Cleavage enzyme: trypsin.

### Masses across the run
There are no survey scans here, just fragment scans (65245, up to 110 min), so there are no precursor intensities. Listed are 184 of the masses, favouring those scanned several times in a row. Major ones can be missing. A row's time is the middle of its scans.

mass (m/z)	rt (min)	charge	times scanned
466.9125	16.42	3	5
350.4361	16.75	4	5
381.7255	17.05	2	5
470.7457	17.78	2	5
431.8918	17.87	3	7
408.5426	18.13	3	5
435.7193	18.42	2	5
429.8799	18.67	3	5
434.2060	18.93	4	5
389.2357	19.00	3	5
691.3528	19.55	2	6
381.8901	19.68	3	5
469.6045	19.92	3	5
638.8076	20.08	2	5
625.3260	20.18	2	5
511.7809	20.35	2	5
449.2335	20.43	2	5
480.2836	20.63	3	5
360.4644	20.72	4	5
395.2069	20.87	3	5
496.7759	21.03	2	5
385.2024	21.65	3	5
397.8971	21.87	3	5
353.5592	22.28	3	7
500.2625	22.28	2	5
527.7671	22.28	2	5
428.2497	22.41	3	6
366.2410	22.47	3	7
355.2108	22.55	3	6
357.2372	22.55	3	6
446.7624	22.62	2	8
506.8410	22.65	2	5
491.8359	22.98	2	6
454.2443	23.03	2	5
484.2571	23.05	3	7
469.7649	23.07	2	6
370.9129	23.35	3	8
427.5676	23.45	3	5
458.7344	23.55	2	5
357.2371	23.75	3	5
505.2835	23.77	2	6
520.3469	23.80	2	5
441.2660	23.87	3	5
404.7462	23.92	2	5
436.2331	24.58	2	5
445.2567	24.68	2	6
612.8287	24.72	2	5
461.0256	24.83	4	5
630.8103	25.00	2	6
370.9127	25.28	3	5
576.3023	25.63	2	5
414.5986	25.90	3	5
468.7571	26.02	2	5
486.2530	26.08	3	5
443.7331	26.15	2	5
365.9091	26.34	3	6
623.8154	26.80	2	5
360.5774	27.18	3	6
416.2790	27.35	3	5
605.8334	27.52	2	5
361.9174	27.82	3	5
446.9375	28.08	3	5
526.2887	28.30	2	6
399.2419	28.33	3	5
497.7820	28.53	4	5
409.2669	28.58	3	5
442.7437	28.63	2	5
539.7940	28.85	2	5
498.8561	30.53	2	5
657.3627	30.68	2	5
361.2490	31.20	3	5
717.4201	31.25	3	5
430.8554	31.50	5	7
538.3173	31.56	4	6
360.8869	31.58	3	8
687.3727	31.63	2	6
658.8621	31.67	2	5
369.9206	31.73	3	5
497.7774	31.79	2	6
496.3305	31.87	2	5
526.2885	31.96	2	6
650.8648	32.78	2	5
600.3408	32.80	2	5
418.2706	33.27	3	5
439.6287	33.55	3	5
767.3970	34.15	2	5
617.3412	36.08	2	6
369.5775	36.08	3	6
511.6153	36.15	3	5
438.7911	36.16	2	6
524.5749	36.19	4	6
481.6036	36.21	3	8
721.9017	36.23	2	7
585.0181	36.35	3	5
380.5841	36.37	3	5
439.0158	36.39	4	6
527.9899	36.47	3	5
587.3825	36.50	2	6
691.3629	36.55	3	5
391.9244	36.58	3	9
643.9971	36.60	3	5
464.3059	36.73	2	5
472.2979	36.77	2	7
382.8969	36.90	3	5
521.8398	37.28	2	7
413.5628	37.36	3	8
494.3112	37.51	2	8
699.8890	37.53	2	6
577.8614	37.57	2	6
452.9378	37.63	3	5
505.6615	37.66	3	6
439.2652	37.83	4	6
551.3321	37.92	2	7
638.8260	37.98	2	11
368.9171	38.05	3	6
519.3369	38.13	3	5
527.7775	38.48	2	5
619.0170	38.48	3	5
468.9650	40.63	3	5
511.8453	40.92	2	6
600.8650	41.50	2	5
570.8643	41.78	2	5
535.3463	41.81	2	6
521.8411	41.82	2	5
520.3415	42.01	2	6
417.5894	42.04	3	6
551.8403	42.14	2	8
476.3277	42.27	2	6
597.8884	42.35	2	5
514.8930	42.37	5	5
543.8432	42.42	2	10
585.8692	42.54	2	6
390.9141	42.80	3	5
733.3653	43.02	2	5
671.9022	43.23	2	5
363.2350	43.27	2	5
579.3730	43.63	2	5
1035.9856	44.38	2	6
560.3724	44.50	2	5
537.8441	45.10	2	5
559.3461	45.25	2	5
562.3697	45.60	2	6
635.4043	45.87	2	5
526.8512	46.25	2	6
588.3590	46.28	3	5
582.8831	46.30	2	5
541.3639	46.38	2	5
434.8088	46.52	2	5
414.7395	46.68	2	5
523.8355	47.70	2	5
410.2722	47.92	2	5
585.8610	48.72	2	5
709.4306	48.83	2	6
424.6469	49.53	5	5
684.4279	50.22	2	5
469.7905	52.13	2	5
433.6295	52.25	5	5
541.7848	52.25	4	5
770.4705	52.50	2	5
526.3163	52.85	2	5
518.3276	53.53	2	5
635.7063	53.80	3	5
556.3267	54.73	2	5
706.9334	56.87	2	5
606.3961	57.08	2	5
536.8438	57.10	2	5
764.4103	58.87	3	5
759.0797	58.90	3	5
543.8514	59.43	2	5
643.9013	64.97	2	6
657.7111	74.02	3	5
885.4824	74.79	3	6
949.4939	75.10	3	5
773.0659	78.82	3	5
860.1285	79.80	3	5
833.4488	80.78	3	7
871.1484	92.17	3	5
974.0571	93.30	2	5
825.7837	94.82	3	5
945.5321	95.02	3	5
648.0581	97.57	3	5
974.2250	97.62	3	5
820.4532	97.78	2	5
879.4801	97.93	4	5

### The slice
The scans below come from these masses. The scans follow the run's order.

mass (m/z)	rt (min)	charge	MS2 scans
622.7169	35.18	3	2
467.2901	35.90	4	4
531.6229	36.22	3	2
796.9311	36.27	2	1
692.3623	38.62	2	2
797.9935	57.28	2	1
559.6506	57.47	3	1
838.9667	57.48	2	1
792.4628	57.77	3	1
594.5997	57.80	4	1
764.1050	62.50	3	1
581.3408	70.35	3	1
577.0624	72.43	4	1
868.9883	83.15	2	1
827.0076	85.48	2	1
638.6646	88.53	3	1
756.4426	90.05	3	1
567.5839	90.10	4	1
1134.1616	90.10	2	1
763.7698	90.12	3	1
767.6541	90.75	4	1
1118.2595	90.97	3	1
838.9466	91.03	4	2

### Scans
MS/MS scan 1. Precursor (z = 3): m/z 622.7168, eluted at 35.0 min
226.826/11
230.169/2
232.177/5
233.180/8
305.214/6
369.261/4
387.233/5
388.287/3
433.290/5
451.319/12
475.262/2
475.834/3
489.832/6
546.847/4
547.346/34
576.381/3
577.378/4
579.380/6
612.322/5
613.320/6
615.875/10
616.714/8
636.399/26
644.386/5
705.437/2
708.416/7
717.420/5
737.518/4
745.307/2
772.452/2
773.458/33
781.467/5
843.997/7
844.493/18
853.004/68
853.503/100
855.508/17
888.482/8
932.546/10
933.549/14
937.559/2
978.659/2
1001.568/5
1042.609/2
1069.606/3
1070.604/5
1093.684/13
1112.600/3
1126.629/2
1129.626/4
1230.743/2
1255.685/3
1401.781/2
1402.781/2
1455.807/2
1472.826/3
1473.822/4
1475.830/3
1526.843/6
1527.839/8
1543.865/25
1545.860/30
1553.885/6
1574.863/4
Annotated peaks: b4^2 at 547.346 | y4 at 773.458 | y3 at 636.399 | b4 at 1093.684 | y1 at 451.319 | b5^2 at 615.875 | parent-H2O^3 at 616.714 | y5 at 888.482 | b7^2 at 708.416 | y2 at 579.380 | b3^2 at 489.832 | whole tag at 305.214 | y4^2 at 387.233 | y6 at 1001.568 | b6^2 at 644.386 | b2^2 at 433.290 | b1^2 at 369.261 | y7 at 1129.626 | b1 at 737.518 | y7-NH3 at 1112.600 | b5 at 1230.743 | b3 at 978.659
Matches:
  (tmtpro)-K(tmtpro)QLDHGQK(tmtpro), probability 0.99

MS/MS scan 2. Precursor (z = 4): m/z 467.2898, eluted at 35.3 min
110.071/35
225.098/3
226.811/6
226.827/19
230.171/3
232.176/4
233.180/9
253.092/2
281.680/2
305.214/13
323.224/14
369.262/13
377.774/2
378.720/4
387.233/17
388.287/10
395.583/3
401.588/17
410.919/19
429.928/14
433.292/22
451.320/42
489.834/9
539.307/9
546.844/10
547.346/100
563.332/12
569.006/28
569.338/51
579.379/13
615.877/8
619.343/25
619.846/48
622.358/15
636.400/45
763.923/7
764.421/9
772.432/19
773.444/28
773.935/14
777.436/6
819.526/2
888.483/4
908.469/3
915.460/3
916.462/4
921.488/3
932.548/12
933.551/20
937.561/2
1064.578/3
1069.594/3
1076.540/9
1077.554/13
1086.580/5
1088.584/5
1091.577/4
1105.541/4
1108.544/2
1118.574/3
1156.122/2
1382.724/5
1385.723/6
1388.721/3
Same neutral mass as scan 1, in a different charge state and at about the same time. Recurring here: scan 1's b3^2, b4^2, b5^2, y1, y2, y3, y4^2 and y5.
Annotated peaks: b4^2 at 547.346 | y3 at 636.400 | y1 at 451.320 | H immonium at 110.071 | b2^2 at 433.292 | b5^3 at 410.919 | y4^2 at 387.233 | b6^3 at 429.928 | y2 at 579.379 | b1^2 at 369.262 | whole tag at 305.214 | b3^2 at 489.834 | b5^2 at 615.877 | y4-NH3^2 at 378.720 | y5 at 888.483 | internal-DH-CO at 225.098 | y2-NH3^2 at 281.680 | internal-DH at 253.092
Matches:
  (tmtpro)-K(tmtpro)QLDHGQK(tmtpro), probability 0.99

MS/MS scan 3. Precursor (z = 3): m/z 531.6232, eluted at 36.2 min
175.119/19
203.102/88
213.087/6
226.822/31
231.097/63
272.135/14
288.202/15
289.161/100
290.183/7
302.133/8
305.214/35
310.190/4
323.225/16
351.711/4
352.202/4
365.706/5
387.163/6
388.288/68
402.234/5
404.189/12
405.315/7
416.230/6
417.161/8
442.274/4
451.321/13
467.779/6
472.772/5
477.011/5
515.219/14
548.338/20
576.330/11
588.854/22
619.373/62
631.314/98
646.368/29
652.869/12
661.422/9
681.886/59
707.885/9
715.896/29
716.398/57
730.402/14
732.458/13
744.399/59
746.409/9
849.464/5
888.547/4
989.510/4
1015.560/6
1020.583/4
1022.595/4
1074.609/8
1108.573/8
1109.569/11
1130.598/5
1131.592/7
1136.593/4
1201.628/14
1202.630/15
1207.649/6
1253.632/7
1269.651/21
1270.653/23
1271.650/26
Annotated peaks: y2 at 289.161 | y5 at 631.314 | a2 at 203.102 | b2 at 231.097 | internal-ADK(tmtpro) at 619.373 | y9^2 at 681.886 | y6 at 744.399 | whole tag at 305.214 | y8^2 at 646.368 | y7^2 at 588.854 | internal-DK(tmtpro) at 548.338 | y1 at 175.119 | y2-NH3 at 272.135 | y4-NH3 at 515.219 | internal-ADK(tmtpro)L at 732.458 | y3 at 404.189 | y10^2 at 746.409 | internal-DK(tmtpro)L at 661.422 | b3 at 302.133 | b4 at 417.161 | b2-H2O at 213.087 | y3-NH3 at 387.163 | b5-H2O^2 at 416.230 | b5 at 849.464 | b6-H2O^2 at 472.772
Matches:
  TEADK(tmtpro)LVQDNR, probability 0.99

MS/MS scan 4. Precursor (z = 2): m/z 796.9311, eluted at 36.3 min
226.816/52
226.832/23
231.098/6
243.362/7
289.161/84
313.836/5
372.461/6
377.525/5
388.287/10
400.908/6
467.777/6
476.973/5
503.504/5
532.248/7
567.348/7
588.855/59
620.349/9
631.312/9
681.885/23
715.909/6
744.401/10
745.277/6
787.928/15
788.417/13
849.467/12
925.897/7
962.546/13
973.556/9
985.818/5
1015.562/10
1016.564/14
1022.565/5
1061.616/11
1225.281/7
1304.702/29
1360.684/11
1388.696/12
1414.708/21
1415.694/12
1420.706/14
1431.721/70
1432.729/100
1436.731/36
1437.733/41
Same neutral mass as scan 3, at another charge and at about the same time. Shared peaks include scan 3's b2, b5, y2, y5, y6, y7^2 and y9^2.
Annotated peaks: y2 at 289.161 | y7^2 at 588.855 | b9 at 1304.702 | y9^2 at 681.885 | parent-H2O^2 at 787.928 | parent-NH3^2 at 788.417 | b6 at 962.546 | b5 at 849.467 | b7 at 1061.616 | y6 at 744.401 | y5 at 631.312 | y4 at 532.248 | b2 at 231.098
Matches:
  TEADK(tmtpro)LVQDNR, probability 0.99

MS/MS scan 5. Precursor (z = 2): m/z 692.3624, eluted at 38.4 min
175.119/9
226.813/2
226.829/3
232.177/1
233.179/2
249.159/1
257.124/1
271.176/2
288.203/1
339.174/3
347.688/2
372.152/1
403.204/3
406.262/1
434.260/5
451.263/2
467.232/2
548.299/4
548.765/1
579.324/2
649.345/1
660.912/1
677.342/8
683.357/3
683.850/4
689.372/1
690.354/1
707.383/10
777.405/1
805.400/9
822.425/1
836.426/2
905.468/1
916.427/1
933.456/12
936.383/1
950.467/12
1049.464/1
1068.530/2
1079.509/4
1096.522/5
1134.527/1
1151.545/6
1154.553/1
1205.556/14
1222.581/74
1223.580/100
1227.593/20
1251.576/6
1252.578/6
Annotated peaks: y7 at 950.467 | b5 at 933.456 | y5 at 707.383 | y1 at 175.119 | b4 at 805.400 | b3 at 677.342 | b1 at 434.260 | b6 at 1096.522 | b2 at 548.299 | parent-NH3^2 at 683.850 | parent-H2O^2 at 683.357 | y3 at 451.263 | y4 at 579.324 | y6 at 836.426 | y2-NH3 at 271.176 | a6 at 1068.530 | a4 at 777.405 | a3 at 649.345 | a5 at 905.468 | b5-NH3 at 916.427 | y5-NH3 at 690.354 | a1 at 406.262 | internal-NEQ at 372.152 | y2 at 288.203
Matches:
  (tmtpro)-ENEQQYIR, probability 0.99

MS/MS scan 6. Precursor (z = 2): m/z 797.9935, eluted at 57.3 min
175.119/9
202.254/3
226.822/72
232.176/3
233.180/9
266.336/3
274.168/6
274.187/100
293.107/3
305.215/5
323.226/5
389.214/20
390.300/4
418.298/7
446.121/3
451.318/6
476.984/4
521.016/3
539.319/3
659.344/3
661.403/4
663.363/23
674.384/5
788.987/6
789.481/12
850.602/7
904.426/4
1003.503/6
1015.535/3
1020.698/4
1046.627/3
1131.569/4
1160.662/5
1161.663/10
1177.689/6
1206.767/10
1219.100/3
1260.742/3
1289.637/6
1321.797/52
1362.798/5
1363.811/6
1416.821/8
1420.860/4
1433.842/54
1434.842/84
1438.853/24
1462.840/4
Annotated peaks: y2 at 274.187 | b7 at 1321.797 | y3 at 389.214 | parent-NH3^2 at 789.481 | b6 at 1206.767 | y1 at 175.119 | b1 at 418.298 | b2 at 850.602 | y8 at 1177.689 | parent-H2O^2 at 788.987 | whole tag at 305.215 | y8-NH3 at 1160.662 | b8 at 1420.860 | b4 at 1020.698 | b7^2 at 661.403 | a1 at 390.300
Matches:
  (tmtpro)-LK(tmtpro)GIADDVR, probability 0.98

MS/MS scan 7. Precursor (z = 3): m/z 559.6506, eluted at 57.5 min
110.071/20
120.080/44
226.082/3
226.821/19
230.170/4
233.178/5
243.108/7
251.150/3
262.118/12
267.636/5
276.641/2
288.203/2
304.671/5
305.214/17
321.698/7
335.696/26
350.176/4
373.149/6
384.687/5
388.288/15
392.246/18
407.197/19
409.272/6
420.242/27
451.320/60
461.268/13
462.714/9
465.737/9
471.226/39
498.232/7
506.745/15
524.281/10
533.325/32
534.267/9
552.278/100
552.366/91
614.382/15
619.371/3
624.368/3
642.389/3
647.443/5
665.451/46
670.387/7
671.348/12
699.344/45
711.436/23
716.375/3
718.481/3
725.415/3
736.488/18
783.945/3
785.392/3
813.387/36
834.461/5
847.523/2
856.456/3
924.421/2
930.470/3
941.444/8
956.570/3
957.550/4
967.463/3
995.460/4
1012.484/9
Annotated peaks: b2 at 552.278 | y2 at 552.366 | y1 at 451.320 | y3 at 665.451 | b3 at 699.344 | F immonium at 120.080 | b4 at 813.387 | y4 at 736.488 | b1 at 392.246 | whole tag at 305.214 | a3 at 671.348 | internal-FN at 262.118 | a2 at 524.281 | b2-H2O at 534.267 | b6 at 1012.484 | b5 at 941.444 | internal-NQ at 243.108 | y3-H2O at 647.443 | b6-NH3 at 995.460 | a4 at 785.392 | y4-H2O at 718.481 | y5-NH3 at 847.523 | b5-NH3 at 924.421
Matches:
  (tmtpro)-SC(cam)FNQALTK(tmtpro), probability 0.90

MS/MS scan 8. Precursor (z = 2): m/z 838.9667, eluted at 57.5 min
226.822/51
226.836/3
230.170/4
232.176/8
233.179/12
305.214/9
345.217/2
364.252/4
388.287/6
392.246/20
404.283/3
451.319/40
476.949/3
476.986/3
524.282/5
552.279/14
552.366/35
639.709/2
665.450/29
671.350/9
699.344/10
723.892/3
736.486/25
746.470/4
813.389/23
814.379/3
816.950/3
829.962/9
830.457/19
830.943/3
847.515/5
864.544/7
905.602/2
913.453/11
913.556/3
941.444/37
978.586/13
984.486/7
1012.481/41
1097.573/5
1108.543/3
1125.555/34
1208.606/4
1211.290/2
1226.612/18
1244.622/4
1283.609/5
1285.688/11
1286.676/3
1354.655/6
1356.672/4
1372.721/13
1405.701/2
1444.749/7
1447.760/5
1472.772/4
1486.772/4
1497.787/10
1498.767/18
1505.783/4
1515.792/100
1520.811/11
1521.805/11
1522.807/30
The same neutral mass as scan 7, in a different charge state and at about the same time. Shared peaks include that scan's b3, b4, b5, b6, y1, y2, y3 and y4.
Annotated peaks: b6 at 1012.481 | y1 at 451.319 | b5 at 941.444 | y2 at 552.366 | b7 at 1125.555 | y3 at 665.450 | y4 at 736.486 | b4 at 813.389 | b1 at 392.246 | parent-NH3^2 at 830.457 | b8 at 1226.612 | b2 at 552.279 | y6 at 978.586 | y8 at 1285.688 | a5 at 913.453 | b3 at 699.344 | a3 at 671.350 | whole tag at 305.214 | parent-H2O^2 at 829.962 | y5 at 864.544 | a6 at 984.486 | a2 at 524.282 | y5-NH3 at 847.515 | a7 at 1097.573 | b8-H2O at 1208.606 | a1 at 364.252 | b7-NH3 at 1108.543
Matches:
  (tmtpro)-SC(cam)FNQALTK(tmtpro), probability 0.99

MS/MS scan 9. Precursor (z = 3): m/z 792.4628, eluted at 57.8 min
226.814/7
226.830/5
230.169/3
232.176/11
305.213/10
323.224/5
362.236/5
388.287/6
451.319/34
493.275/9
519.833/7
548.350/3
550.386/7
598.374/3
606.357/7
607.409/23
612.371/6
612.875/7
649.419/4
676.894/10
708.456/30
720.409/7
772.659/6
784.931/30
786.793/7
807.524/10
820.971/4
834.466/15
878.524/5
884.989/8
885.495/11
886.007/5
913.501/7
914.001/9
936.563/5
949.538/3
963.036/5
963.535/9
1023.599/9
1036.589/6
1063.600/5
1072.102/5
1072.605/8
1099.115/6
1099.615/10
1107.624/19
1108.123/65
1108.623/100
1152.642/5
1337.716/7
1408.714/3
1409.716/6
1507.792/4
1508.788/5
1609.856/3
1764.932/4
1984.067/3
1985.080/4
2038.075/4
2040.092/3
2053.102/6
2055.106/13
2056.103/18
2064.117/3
Annotated peaks: y1 at 451.319 | y4 at 708.456 | b9^2 at 784.931 | y3 at 607.409 | b10^2 at 834.466 | b11^2 iso1 at 885.495 | y5 at 807.524 | b7^2 at 676.894 | whole tag at 305.213 | b12^2 iso1 at 914.001 | y7 at 1023.599 | b13^2 iso1 at 963.535 | b2 at 493.275 | b11^2 at 884.989 | y10 at 1337.716 | b6^2 iso1 at 612.875 | parent-NH3^3 at 786.793 | b4^2 at 519.833 | y2 at 550.386 | b3 at 606.357 | b12^2 at 913.501 | b8^2 at 720.409 | b6^2 at 612.371 | b1 at 362.236 | y6 at 936.563 | y8 at 1152.642 | b13^2 at 963.036
Matches:
  (tmtpro)-GMLK(tmtpro)GQESEVTGVK(tmtpro), probability 0.99

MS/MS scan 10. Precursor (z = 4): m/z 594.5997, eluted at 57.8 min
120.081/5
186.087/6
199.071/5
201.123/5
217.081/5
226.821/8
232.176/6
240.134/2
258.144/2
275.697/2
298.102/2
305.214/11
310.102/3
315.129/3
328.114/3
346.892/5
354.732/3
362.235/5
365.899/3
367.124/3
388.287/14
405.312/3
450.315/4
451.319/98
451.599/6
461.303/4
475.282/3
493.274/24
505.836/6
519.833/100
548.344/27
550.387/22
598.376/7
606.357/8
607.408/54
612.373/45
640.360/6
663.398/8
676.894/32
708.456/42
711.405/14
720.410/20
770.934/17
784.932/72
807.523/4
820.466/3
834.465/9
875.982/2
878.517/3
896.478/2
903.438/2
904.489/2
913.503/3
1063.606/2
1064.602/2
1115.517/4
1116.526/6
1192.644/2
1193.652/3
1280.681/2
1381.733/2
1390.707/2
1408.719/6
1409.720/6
The same neutral mass as scan 9, in a different charge state and at about the same time. Shared peaks include that scan's b9^2, b10^2, b12^2, y1, y2, y3, y4 and y5.
Annotated peaks: b4^2 at 519.833 | y1 at 451.319 | b9^2 at 784.932 | y3 at 607.408 | b6^2 at 612.373 | y4 at 708.456 | b7^2 at 676.894 | b5^2 at 548.344 | b2 at 493.274 | y2 at 550.387 | b8^2 at 720.410 | b8-H2O^2 at 711.405 | whole tag at 305.214 | b10^2 at 834.465 | b3 at 606.357 | internal-GQ at 186.087 | internal-VT at 201.123 | b1 at 362.235 | internal-ES at 217.081 | internal-ES-H2O at 199.071 | y5 at 807.523 | b12^2 at 913.503 | internal-GQE at 315.129 | y4^2 at 354.732 | b11-H2O^2 at 875.982 | y2^2 at 275.697 | b12-H2O^2 at 904.489 | internal-VTG at 258.144 | internal-VTG-H2O at 240.134
Matches:
  (tmtpro)-GMLK(tmtpro)GQESEVTGVK(tmtpro), probability 0.99

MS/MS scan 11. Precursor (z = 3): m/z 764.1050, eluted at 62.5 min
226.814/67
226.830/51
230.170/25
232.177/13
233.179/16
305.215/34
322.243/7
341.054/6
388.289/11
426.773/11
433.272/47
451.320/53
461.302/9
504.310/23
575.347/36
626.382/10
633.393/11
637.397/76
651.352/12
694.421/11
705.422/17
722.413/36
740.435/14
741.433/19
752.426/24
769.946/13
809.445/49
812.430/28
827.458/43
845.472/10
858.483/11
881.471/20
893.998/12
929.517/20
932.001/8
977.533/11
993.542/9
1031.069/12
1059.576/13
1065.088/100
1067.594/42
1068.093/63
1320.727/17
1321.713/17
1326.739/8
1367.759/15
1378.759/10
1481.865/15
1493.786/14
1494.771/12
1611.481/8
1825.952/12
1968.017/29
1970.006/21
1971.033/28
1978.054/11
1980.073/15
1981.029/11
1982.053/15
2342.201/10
Annotated peaks: y2 at 637.397 | y1 at 451.320 | b5 at 809.445 | b1 at 433.272 | b10^2 at 827.458 | b3 at 575.347 | b4 at 722.413 | whole tag at 305.215 | y3 at 752.426 | b2 at 504.310 | y4 at 881.471 | y11^2 at 929.517 | y7^2 at 741.433 | b8^2 at 705.422 | y7 at 1481.865 | b9^2 at 769.946 | y10^2 at 893.998 | y9^2 at 858.483 | b7 at 977.533 | a4 at 694.421 | internal-PAK(tmtpro)ED at 845.472
Matches:
  (tmtpro)-QAAFSPAK(tmtpro)EDWK(tmtpro), probability 0.99

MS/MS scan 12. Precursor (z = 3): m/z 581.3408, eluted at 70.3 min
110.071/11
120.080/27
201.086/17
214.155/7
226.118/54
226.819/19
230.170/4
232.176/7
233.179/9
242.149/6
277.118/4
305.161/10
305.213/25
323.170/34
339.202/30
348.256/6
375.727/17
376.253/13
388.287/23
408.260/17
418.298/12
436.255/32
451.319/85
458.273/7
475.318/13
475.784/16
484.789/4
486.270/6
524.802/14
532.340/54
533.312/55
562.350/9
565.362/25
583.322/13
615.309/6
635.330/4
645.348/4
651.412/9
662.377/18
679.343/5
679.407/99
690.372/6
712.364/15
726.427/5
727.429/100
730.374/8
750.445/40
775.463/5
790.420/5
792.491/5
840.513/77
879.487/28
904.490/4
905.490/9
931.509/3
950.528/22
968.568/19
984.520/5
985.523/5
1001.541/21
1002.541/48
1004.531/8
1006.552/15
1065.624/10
Annotated peaks: b4 at 679.407 | y1 at 451.319 | b3 at 532.340 | b5 at 750.445 | b6 at 879.487 | F immonium at 120.080 | y2 at 565.362 | whole tag at 305.213 | b7 at 950.528 | y3-NH3 at 662.377 | b1 at 376.253 | b2 at 475.318 | a4 at 651.412 | a1 at 348.256 | y4-NH3 at 775.463 | y4 at 792.491
Matches:
  (tmtpro)-AVGFAEALNNK(tmtpro), probability 0.99

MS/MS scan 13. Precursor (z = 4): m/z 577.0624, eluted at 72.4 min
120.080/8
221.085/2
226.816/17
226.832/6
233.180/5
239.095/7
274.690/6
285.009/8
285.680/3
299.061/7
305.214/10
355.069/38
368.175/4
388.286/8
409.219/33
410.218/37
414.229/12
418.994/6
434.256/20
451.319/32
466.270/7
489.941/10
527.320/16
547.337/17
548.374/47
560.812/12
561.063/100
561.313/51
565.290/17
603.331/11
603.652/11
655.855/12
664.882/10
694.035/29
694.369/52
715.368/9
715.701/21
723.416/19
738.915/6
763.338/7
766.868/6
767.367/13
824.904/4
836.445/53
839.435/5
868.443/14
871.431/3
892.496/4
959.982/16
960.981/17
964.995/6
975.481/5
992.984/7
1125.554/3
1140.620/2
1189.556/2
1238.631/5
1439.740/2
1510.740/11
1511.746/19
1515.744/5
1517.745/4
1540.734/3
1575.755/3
Annotated peaks: nothing assigned
Matches: unknown

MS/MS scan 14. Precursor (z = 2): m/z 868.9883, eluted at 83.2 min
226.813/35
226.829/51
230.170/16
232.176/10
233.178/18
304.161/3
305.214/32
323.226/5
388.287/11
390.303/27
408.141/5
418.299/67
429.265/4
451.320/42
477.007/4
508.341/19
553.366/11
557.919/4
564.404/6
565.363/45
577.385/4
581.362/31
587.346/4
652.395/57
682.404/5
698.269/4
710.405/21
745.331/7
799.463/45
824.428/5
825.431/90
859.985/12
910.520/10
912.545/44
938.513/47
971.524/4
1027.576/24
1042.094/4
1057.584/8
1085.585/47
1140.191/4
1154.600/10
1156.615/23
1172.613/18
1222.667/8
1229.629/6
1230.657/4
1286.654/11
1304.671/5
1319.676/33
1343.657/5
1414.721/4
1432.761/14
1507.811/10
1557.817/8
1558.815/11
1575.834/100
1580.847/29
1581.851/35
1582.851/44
Annotated peaks: b4 at 825.431 | b1 at 418.299 | y4 at 652.395 | b6 at 1085.585 | b5 at 938.513 | y5 at 799.463 | y3 at 565.363 | y6 at 912.545 | y1 at 451.320 | y9 at 1319.676 | whole tag at 305.214 | b2 at 581.362 | a1 at 390.303 | y7 at 1027.576 | y8 at 1156.615 | b3 at 710.405 | y2 at 508.341 | b7 at 1172.613 | parent-H2O^2 at 859.985 | b9 at 1286.654 | a2 at 553.366 | a5 at 910.520 | b7-H2O at 1154.600 | a6 at 1057.584 | b8 at 1229.629 | internal-YED at 408.141 | a3 at 682.404
Matches:
  (tmtpro)-LYEDLFSGGK(tmtpro), probability 0.99

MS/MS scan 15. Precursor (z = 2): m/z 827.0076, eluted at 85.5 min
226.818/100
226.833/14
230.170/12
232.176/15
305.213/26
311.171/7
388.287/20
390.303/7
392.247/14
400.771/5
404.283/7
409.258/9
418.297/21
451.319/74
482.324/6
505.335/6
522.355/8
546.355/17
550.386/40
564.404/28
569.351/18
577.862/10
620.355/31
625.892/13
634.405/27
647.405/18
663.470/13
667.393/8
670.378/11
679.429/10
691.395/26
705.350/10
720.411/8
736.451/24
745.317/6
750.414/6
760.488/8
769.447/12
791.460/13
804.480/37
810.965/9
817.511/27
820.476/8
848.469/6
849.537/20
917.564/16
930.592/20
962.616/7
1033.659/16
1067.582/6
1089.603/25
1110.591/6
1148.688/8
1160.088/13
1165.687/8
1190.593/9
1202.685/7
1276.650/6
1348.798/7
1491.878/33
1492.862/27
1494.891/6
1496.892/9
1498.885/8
Annotated peaks: y1 at 451.319 | b5 at 804.480 | b3 at 620.355 | y2 at 564.404 | whole tag at 305.213 | b4 at 691.395 | b8 at 1089.603 | y4 at 736.451 | y5 at 849.537 | b6 at 917.564 | y7 at 1033.659 | b1 at 392.247 | y3 at 679.429 | y8 at 1148.688 | y6 at 962.616 | b9 at 1202.685 | b2 at 505.335
Matches:
  (tmtpro)-SLDAIIGDIK(tmtpro), probability 0.99

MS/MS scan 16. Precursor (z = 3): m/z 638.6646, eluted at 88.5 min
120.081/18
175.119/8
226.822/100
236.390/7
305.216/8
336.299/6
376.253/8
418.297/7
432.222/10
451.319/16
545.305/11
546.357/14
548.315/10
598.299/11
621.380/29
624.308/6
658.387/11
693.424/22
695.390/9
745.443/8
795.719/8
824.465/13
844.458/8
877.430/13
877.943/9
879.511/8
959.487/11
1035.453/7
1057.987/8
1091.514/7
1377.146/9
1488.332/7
Annotated peaks: b4 at 693.424 | F immonium at 120.081 | b3 at 546.357 | b5 at 824.465 | y5 at 545.305 | y6 at 658.387 | y9 at 959.487 | y4 at 432.222 | b1 at 376.253 | whole tag at 305.216 | y8 at 844.458 | y1 at 175.119
Matches:
  (tmtpro)-AVAFMMDDALLAGER, probability 0.99

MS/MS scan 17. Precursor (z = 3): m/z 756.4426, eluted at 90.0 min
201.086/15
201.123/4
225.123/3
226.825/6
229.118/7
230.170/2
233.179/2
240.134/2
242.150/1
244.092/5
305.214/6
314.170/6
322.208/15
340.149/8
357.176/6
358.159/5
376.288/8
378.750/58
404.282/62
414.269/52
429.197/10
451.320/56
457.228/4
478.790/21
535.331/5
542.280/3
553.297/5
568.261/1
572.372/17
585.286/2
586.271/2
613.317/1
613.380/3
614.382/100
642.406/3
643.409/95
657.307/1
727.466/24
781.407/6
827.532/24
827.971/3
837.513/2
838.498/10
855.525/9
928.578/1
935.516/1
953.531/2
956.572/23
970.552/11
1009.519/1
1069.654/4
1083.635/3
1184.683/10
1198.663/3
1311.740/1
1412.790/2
Annotated peaks: y2 at 614.382 | b4 at 643.409 | b1 at 404.282 | y1 at 451.320 | y3 at 727.466 | b6 at 827.532 | b7 at 956.572 | b3 at 572.372 | internal-AE at 201.086 | y5 at 970.552 | b9 at 1184.683 | internal-AELD at 429.197 | y4-NH3 at 838.498 | y4 at 855.525 | internal-ELD-H2O at 340.149 | a1 at 376.288 | internal-LD at 229.118 | whole tag at 305.214 | internal-LAE at 314.170 | internal-LDQ at 357.176 | internal-ELD at 358.159 | internal-DQ at 244.092 | internal-PAALAE at 553.297 | internal-LDLD at 457.228 | b8 at 1069.654 | internal-LD-CO at 201.123 | y7 at 1198.663 | y6 at 1083.635 | b11 at 1412.790 | internal-PAA at 240.134 | y5-NH3 at 953.531 | y4-H2O at 837.513 | internal-QL at 242.150 | y8 at 1311.740 | a7 at 928.578
Matches:
  (tmtpro)-VPAALAELDLDQLYK(tmtpro), probability 0.99

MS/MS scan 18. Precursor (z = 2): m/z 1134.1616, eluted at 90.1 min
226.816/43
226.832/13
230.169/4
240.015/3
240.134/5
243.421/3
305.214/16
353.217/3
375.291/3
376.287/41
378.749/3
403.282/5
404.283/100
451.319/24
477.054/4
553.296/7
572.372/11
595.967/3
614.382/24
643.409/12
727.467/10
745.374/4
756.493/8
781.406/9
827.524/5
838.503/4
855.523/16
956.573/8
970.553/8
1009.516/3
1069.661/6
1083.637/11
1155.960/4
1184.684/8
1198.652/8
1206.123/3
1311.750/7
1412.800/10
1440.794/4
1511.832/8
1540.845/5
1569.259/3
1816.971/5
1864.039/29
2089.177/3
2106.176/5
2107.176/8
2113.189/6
Same neutral mass as scan 17, in a different charge state and at about the same time. The peaks in common include scan 17's y1, y2, y3, y4, y5, y6, y7 and y8.
Annotated peaks: b1 at 404.283 | a1 at 376.287 | y14 at 1864.039 | y2 at 614.382 | y1 at 451.319 | whole tag at 305.214 | y4 at 855.523 | b4 at 643.409 | y6 at 1083.637 | b3 at 572.372 | y3 at 727.467 | b11 at 1412.800 | y10 at 1511.832 | y7 at 1198.652 | b9 at 1184.684 | y5 at 970.553 | b7 at 956.573 | b5 at 756.493 | internal-PAALAE at 553.296 | y8 at 1311.750 | b8 at 1069.661 | internal-PAA at 240.134 | b12 at 1540.845 | b6 at 827.524 | y4-NH3 at 838.503 | y9 at 1440.794 | internal-PAAL at 353.217
Matches:
  (tmtpro)-VPAALAELDLDQLYK(tmtpro), probability 0.99

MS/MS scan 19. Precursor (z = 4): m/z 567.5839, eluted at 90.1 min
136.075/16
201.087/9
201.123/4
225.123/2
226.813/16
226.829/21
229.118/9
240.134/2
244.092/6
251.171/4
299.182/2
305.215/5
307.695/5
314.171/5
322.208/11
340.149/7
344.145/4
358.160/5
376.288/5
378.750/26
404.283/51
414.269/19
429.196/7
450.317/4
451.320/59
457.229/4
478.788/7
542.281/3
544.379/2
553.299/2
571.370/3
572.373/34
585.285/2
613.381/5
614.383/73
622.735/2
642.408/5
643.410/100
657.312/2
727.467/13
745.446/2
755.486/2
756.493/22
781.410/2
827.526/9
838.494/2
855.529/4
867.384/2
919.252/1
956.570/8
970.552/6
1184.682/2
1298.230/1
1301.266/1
The same neutral mass as scan 17, in a different charge state and at about the same time. Recurring here: scan 17's b6, b7, b9, y1, y2, y3, y4 and y5.
Annotated peaks: b4 at 643.410 | y2 at 614.383 | y1 at 451.320 | b1 at 404.283 | b3 at 572.373 | b5 at 756.493 | Y immonium at 136.075 | y3 at 727.467 | internal-AE at 201.087 | b6 at 827.526 | internal-LD at 229.118 | b7 at 956.570 | internal-ELD-H2O at 340.149 | internal-AELD at 429.196 | y5 at 970.552 | internal-DQ at 244.092 | a1 at 376.288 | internal-ELD at 358.160 | whole tag at 305.215 | y2^2 at 307.695 | internal-LAE at 314.171 | y4 at 855.529 | internal-DLD at 344.145 | internal-LD-CO at 201.123 | internal-LDLD at 457.229 | a3 at 544.379 | y4-NH3 at 838.494 | internal-PAALAE at 553.299 | internal-PAA at 240.134 | y2-NH3^2 at 299.182 | b9 at 1184.682
Matches:
  (tmtpro)-VPAALAELDLDQLYK(tmtpro), probability 0.99

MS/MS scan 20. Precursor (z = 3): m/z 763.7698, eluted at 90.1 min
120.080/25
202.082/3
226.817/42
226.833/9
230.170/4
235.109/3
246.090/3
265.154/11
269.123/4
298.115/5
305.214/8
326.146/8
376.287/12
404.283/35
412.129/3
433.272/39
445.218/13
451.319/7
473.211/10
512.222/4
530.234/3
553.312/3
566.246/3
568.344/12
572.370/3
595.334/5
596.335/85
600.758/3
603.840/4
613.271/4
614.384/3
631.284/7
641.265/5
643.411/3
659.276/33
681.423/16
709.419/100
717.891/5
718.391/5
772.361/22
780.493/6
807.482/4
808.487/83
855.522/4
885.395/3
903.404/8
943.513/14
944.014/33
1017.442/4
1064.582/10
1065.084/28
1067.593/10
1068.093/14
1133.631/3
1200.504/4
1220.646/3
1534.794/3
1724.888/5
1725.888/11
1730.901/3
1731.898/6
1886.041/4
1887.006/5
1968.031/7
Annotated peaks: b1 at 404.283 | y14^2 at 943.513 | a1 at 376.287 | whole tag at 305.214 | y1 at 451.319 | y14 at 1886.041 | y4 at 855.522 | b4 at 643.411 | y7 at 1220.646 | y6^2 at 553.312 | y2 at 614.384 | b3 at 572.370
Matches:
  (tmtpro)-VPAALAELDLDQLYK(tmtpro) plus a sodium ion in place of a proton (+21.982 Da), site not determined, probability 0.40
  anything else, probability 0.60

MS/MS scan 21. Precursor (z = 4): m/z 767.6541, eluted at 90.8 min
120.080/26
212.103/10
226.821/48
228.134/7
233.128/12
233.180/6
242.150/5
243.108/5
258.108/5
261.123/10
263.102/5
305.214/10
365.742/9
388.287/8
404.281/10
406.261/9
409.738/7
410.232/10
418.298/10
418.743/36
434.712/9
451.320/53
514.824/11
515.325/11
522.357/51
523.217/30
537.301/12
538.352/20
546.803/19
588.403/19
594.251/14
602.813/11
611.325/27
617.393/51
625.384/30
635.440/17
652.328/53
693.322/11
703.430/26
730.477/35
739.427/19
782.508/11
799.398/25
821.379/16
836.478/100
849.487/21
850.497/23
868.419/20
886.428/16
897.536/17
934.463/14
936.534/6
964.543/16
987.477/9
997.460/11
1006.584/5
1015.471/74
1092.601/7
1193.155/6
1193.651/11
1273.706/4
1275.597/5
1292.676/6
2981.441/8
Annotated peaks: y5 at 836.478 | b6 at 1015.471 | y1 at 451.320 | b3 at 652.328 | y5^2 at 418.743 | y3 at 625.384 | internal-PYFD at 523.217 | F immonium at 120.080 | b4 at 799.398 | y2 at 538.352 | b5-H2O at 868.419 | y4 at 739.427 | b5 at 886.428 | internal-PYFDA at 594.251 | b2 at 537.301 | internal-PY-CO at 233.128 | b6-H2O at 997.460 | internal-PYFDAV at 693.322 | whole tag at 305.214 | internal-PY at 261.123 | internal-PN at 212.103 | y5-NH3^2 at 410.232 | b1 at 406.261 | a6 at 987.477 | internal-VQ at 228.134 | y5-H2O^2 at 409.738 | internal-QL at 242.150 | b8 at 1275.597 | y7 at 1006.584 | internal-DF at 263.102
Matches:
  (tmtpro)-TMDFSEPYFDAVQLIAVPNSSK(tmtpro), probability 0.99

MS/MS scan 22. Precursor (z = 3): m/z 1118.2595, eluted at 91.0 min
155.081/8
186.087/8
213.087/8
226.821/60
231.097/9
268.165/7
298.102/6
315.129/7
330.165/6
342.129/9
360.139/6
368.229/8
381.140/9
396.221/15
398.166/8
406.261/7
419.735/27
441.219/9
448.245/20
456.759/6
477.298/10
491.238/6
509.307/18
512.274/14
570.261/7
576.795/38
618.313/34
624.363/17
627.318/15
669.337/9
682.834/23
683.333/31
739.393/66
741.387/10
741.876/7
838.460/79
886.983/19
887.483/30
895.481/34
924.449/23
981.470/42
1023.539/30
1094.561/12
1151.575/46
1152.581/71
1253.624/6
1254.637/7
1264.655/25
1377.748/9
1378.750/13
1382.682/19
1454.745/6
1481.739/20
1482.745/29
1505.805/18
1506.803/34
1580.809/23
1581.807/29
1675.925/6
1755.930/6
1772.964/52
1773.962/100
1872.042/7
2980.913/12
Annotated peaks: y18 iso1 at 1773.962 | b5 at 838.460 | b8 at 1152.581 | b4 at 739.393 | y18 at 1772.964 | y11 at 1151.575 | y9 at 981.470 | b6 at 895.481 | b7 at 1023.539 | y18^2 iso1 at 887.483 | b11 iso1 at 1482.745 | b12 iso1 at 1581.807 | y12 at 1264.655 | b12 at 1580.809 | y8 at 924.449 | b11 at 1481.739 | b10 at 1382.682 | y18^2 at 886.983 | internal-PGIGAL at 509.307 | y15 at 1505.805 | b3 at 624.363 | internal-PGIGA at 396.221 | y13 iso1 at 1378.750 | y10 at 1094.561 | b2 at 477.298 | y3 at 441.219 | internal-ET at 231.097 | y13 at 1377.748 | internal-ETE-H2O at 342.129 | internal-PG at 155.081 | internal-ET-H2O at 213.087 | internal-GQ at 186.087 | internal-PGI at 268.165 | y19 at 1872.042 | b9 iso1 at 1254.637 | b1 at 406.261 | internal-GQE at 315.129 | y4 at 570.261 | internal-ETE at 360.139 | internal-TEV at 330.165 | b9 at 1253.624 | y9^2 at 491.238 | y18-NH3 at 1755.930
Matches:
  (tmtpro)-TAFDVGQETEVVPGIGALLGLGPSAVEHER, probability 0.99

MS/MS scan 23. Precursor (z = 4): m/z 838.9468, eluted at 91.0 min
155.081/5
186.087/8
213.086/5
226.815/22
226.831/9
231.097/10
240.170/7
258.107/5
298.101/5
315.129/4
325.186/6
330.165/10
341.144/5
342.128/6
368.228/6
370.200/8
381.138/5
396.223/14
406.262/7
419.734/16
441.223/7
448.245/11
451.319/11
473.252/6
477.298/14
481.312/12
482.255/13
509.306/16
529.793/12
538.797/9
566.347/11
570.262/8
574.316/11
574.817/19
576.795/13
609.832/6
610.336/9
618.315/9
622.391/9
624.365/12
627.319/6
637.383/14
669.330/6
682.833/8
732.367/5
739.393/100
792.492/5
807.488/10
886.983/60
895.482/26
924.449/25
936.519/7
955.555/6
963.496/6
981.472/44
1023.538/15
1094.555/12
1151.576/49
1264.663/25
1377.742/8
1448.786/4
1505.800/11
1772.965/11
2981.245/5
Same neutral mass as scan 22, at another charge and at about the same time. Recurring here: that scan's y9, y10, y11, y12, y13, y15, y18 and y18^2.
Annotated peaks: b4 at 739.393 | y18^2 at 886.983 | y11 at 1151.576 | y9 at 981.472 | b6 at 895.482 | y8 at 924.449 | y12 at 1264.663 | internal-PGIGAL at 509.306 | b7 at 1023.538 | b2 at 477.298 | internal-PGIGA at 396.223 | y10 at 1094.555 | b3 at 624.365 | y18 at 1772.965 | y15 at 1505.800 | internal-TEV at 330.165 | internal-ET at 231.097 | internal-GQ at 186.087 | y4 at 570.262 | y13 at 1377.742 | b1 at 406.262 | y19^2 at 936.519 | y3 at 441.223 | internal-PGIG at 325.186 | y5 at 669.330 | internal-ET-H2O at 213.086 | internal-QE at 258.107 | internal-PG at 155.081 | internal-GQE at 315.129 | y14 at 1448.786
Matches:
  (tmtpro)-TAFDVGQETEVVPGIGALLGLGPSAVEHER, probability 0.99

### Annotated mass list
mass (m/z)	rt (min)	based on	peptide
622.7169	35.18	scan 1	(tmtpro)-K(tmtpro)QLDHGQK(tmtpro)
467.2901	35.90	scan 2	(tmtpro)-K(tmtpro)QLDHGQK(tmtpro)
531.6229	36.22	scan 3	TEADK(tmtpro)LVQDNR
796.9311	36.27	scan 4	TEADK(tmtpro)LVQDNR
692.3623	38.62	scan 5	(tmtpro)-ENEQQYIR
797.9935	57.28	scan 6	(tmtpro)-LK(tmtpro)GIADDVR
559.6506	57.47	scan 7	(tmtpro)-SC(cam)FNQALTK(tmtpro)
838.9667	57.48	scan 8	(tmtpro)-SC(cam)FNQALTK(tmtpro)
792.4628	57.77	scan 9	(tmtpro)-GMLK(tmtpro)GQESEVTGVK(tmtpro)
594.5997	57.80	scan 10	(tmtpro)-GMLK(tmtpro)GQESEVTGVK(tmtpro)
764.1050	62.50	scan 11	(tmtpro)-QAAFSPAK(tmtpro)EDWK(tmtpro)
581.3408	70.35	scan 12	(tmtpro)-AVGFAEALNNK(tmtpro)
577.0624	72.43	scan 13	not assigned
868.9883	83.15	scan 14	(tmtpro)-LYEDLFSGGK(tmtpro)
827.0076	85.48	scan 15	(tmtpro)-SLDAIIGDIK(tmtpro)
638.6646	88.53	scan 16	(tmtpro)-AVAFMMDDALLAGER
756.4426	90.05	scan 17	(tmtpro)-VPAALAELDLDQLYK(tmtpro)
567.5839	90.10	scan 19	(tmtpro)-VPAALAELDLDQLYK(tmtpro)
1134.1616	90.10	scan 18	(tmtpro)-VPAALAELDLDQLYK(tmtpro)
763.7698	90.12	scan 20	(tmtpro)-VPAALAELDLDQLYK(tmtpro) with a sodium ion in place of a proton (+21.982 Da) (unlocalised) (only a guess)
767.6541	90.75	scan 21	(tmtpro)-TMDFSEPYFDAVQLIAVPNSSK(tmtpro)
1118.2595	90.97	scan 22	(tmtpro)-TAFDVGQETEVVPGIGALLGLGPSAVEHER
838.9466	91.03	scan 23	(tmtpro)-TAFDVGQETEVVPGIGALLGLGPSAVEHER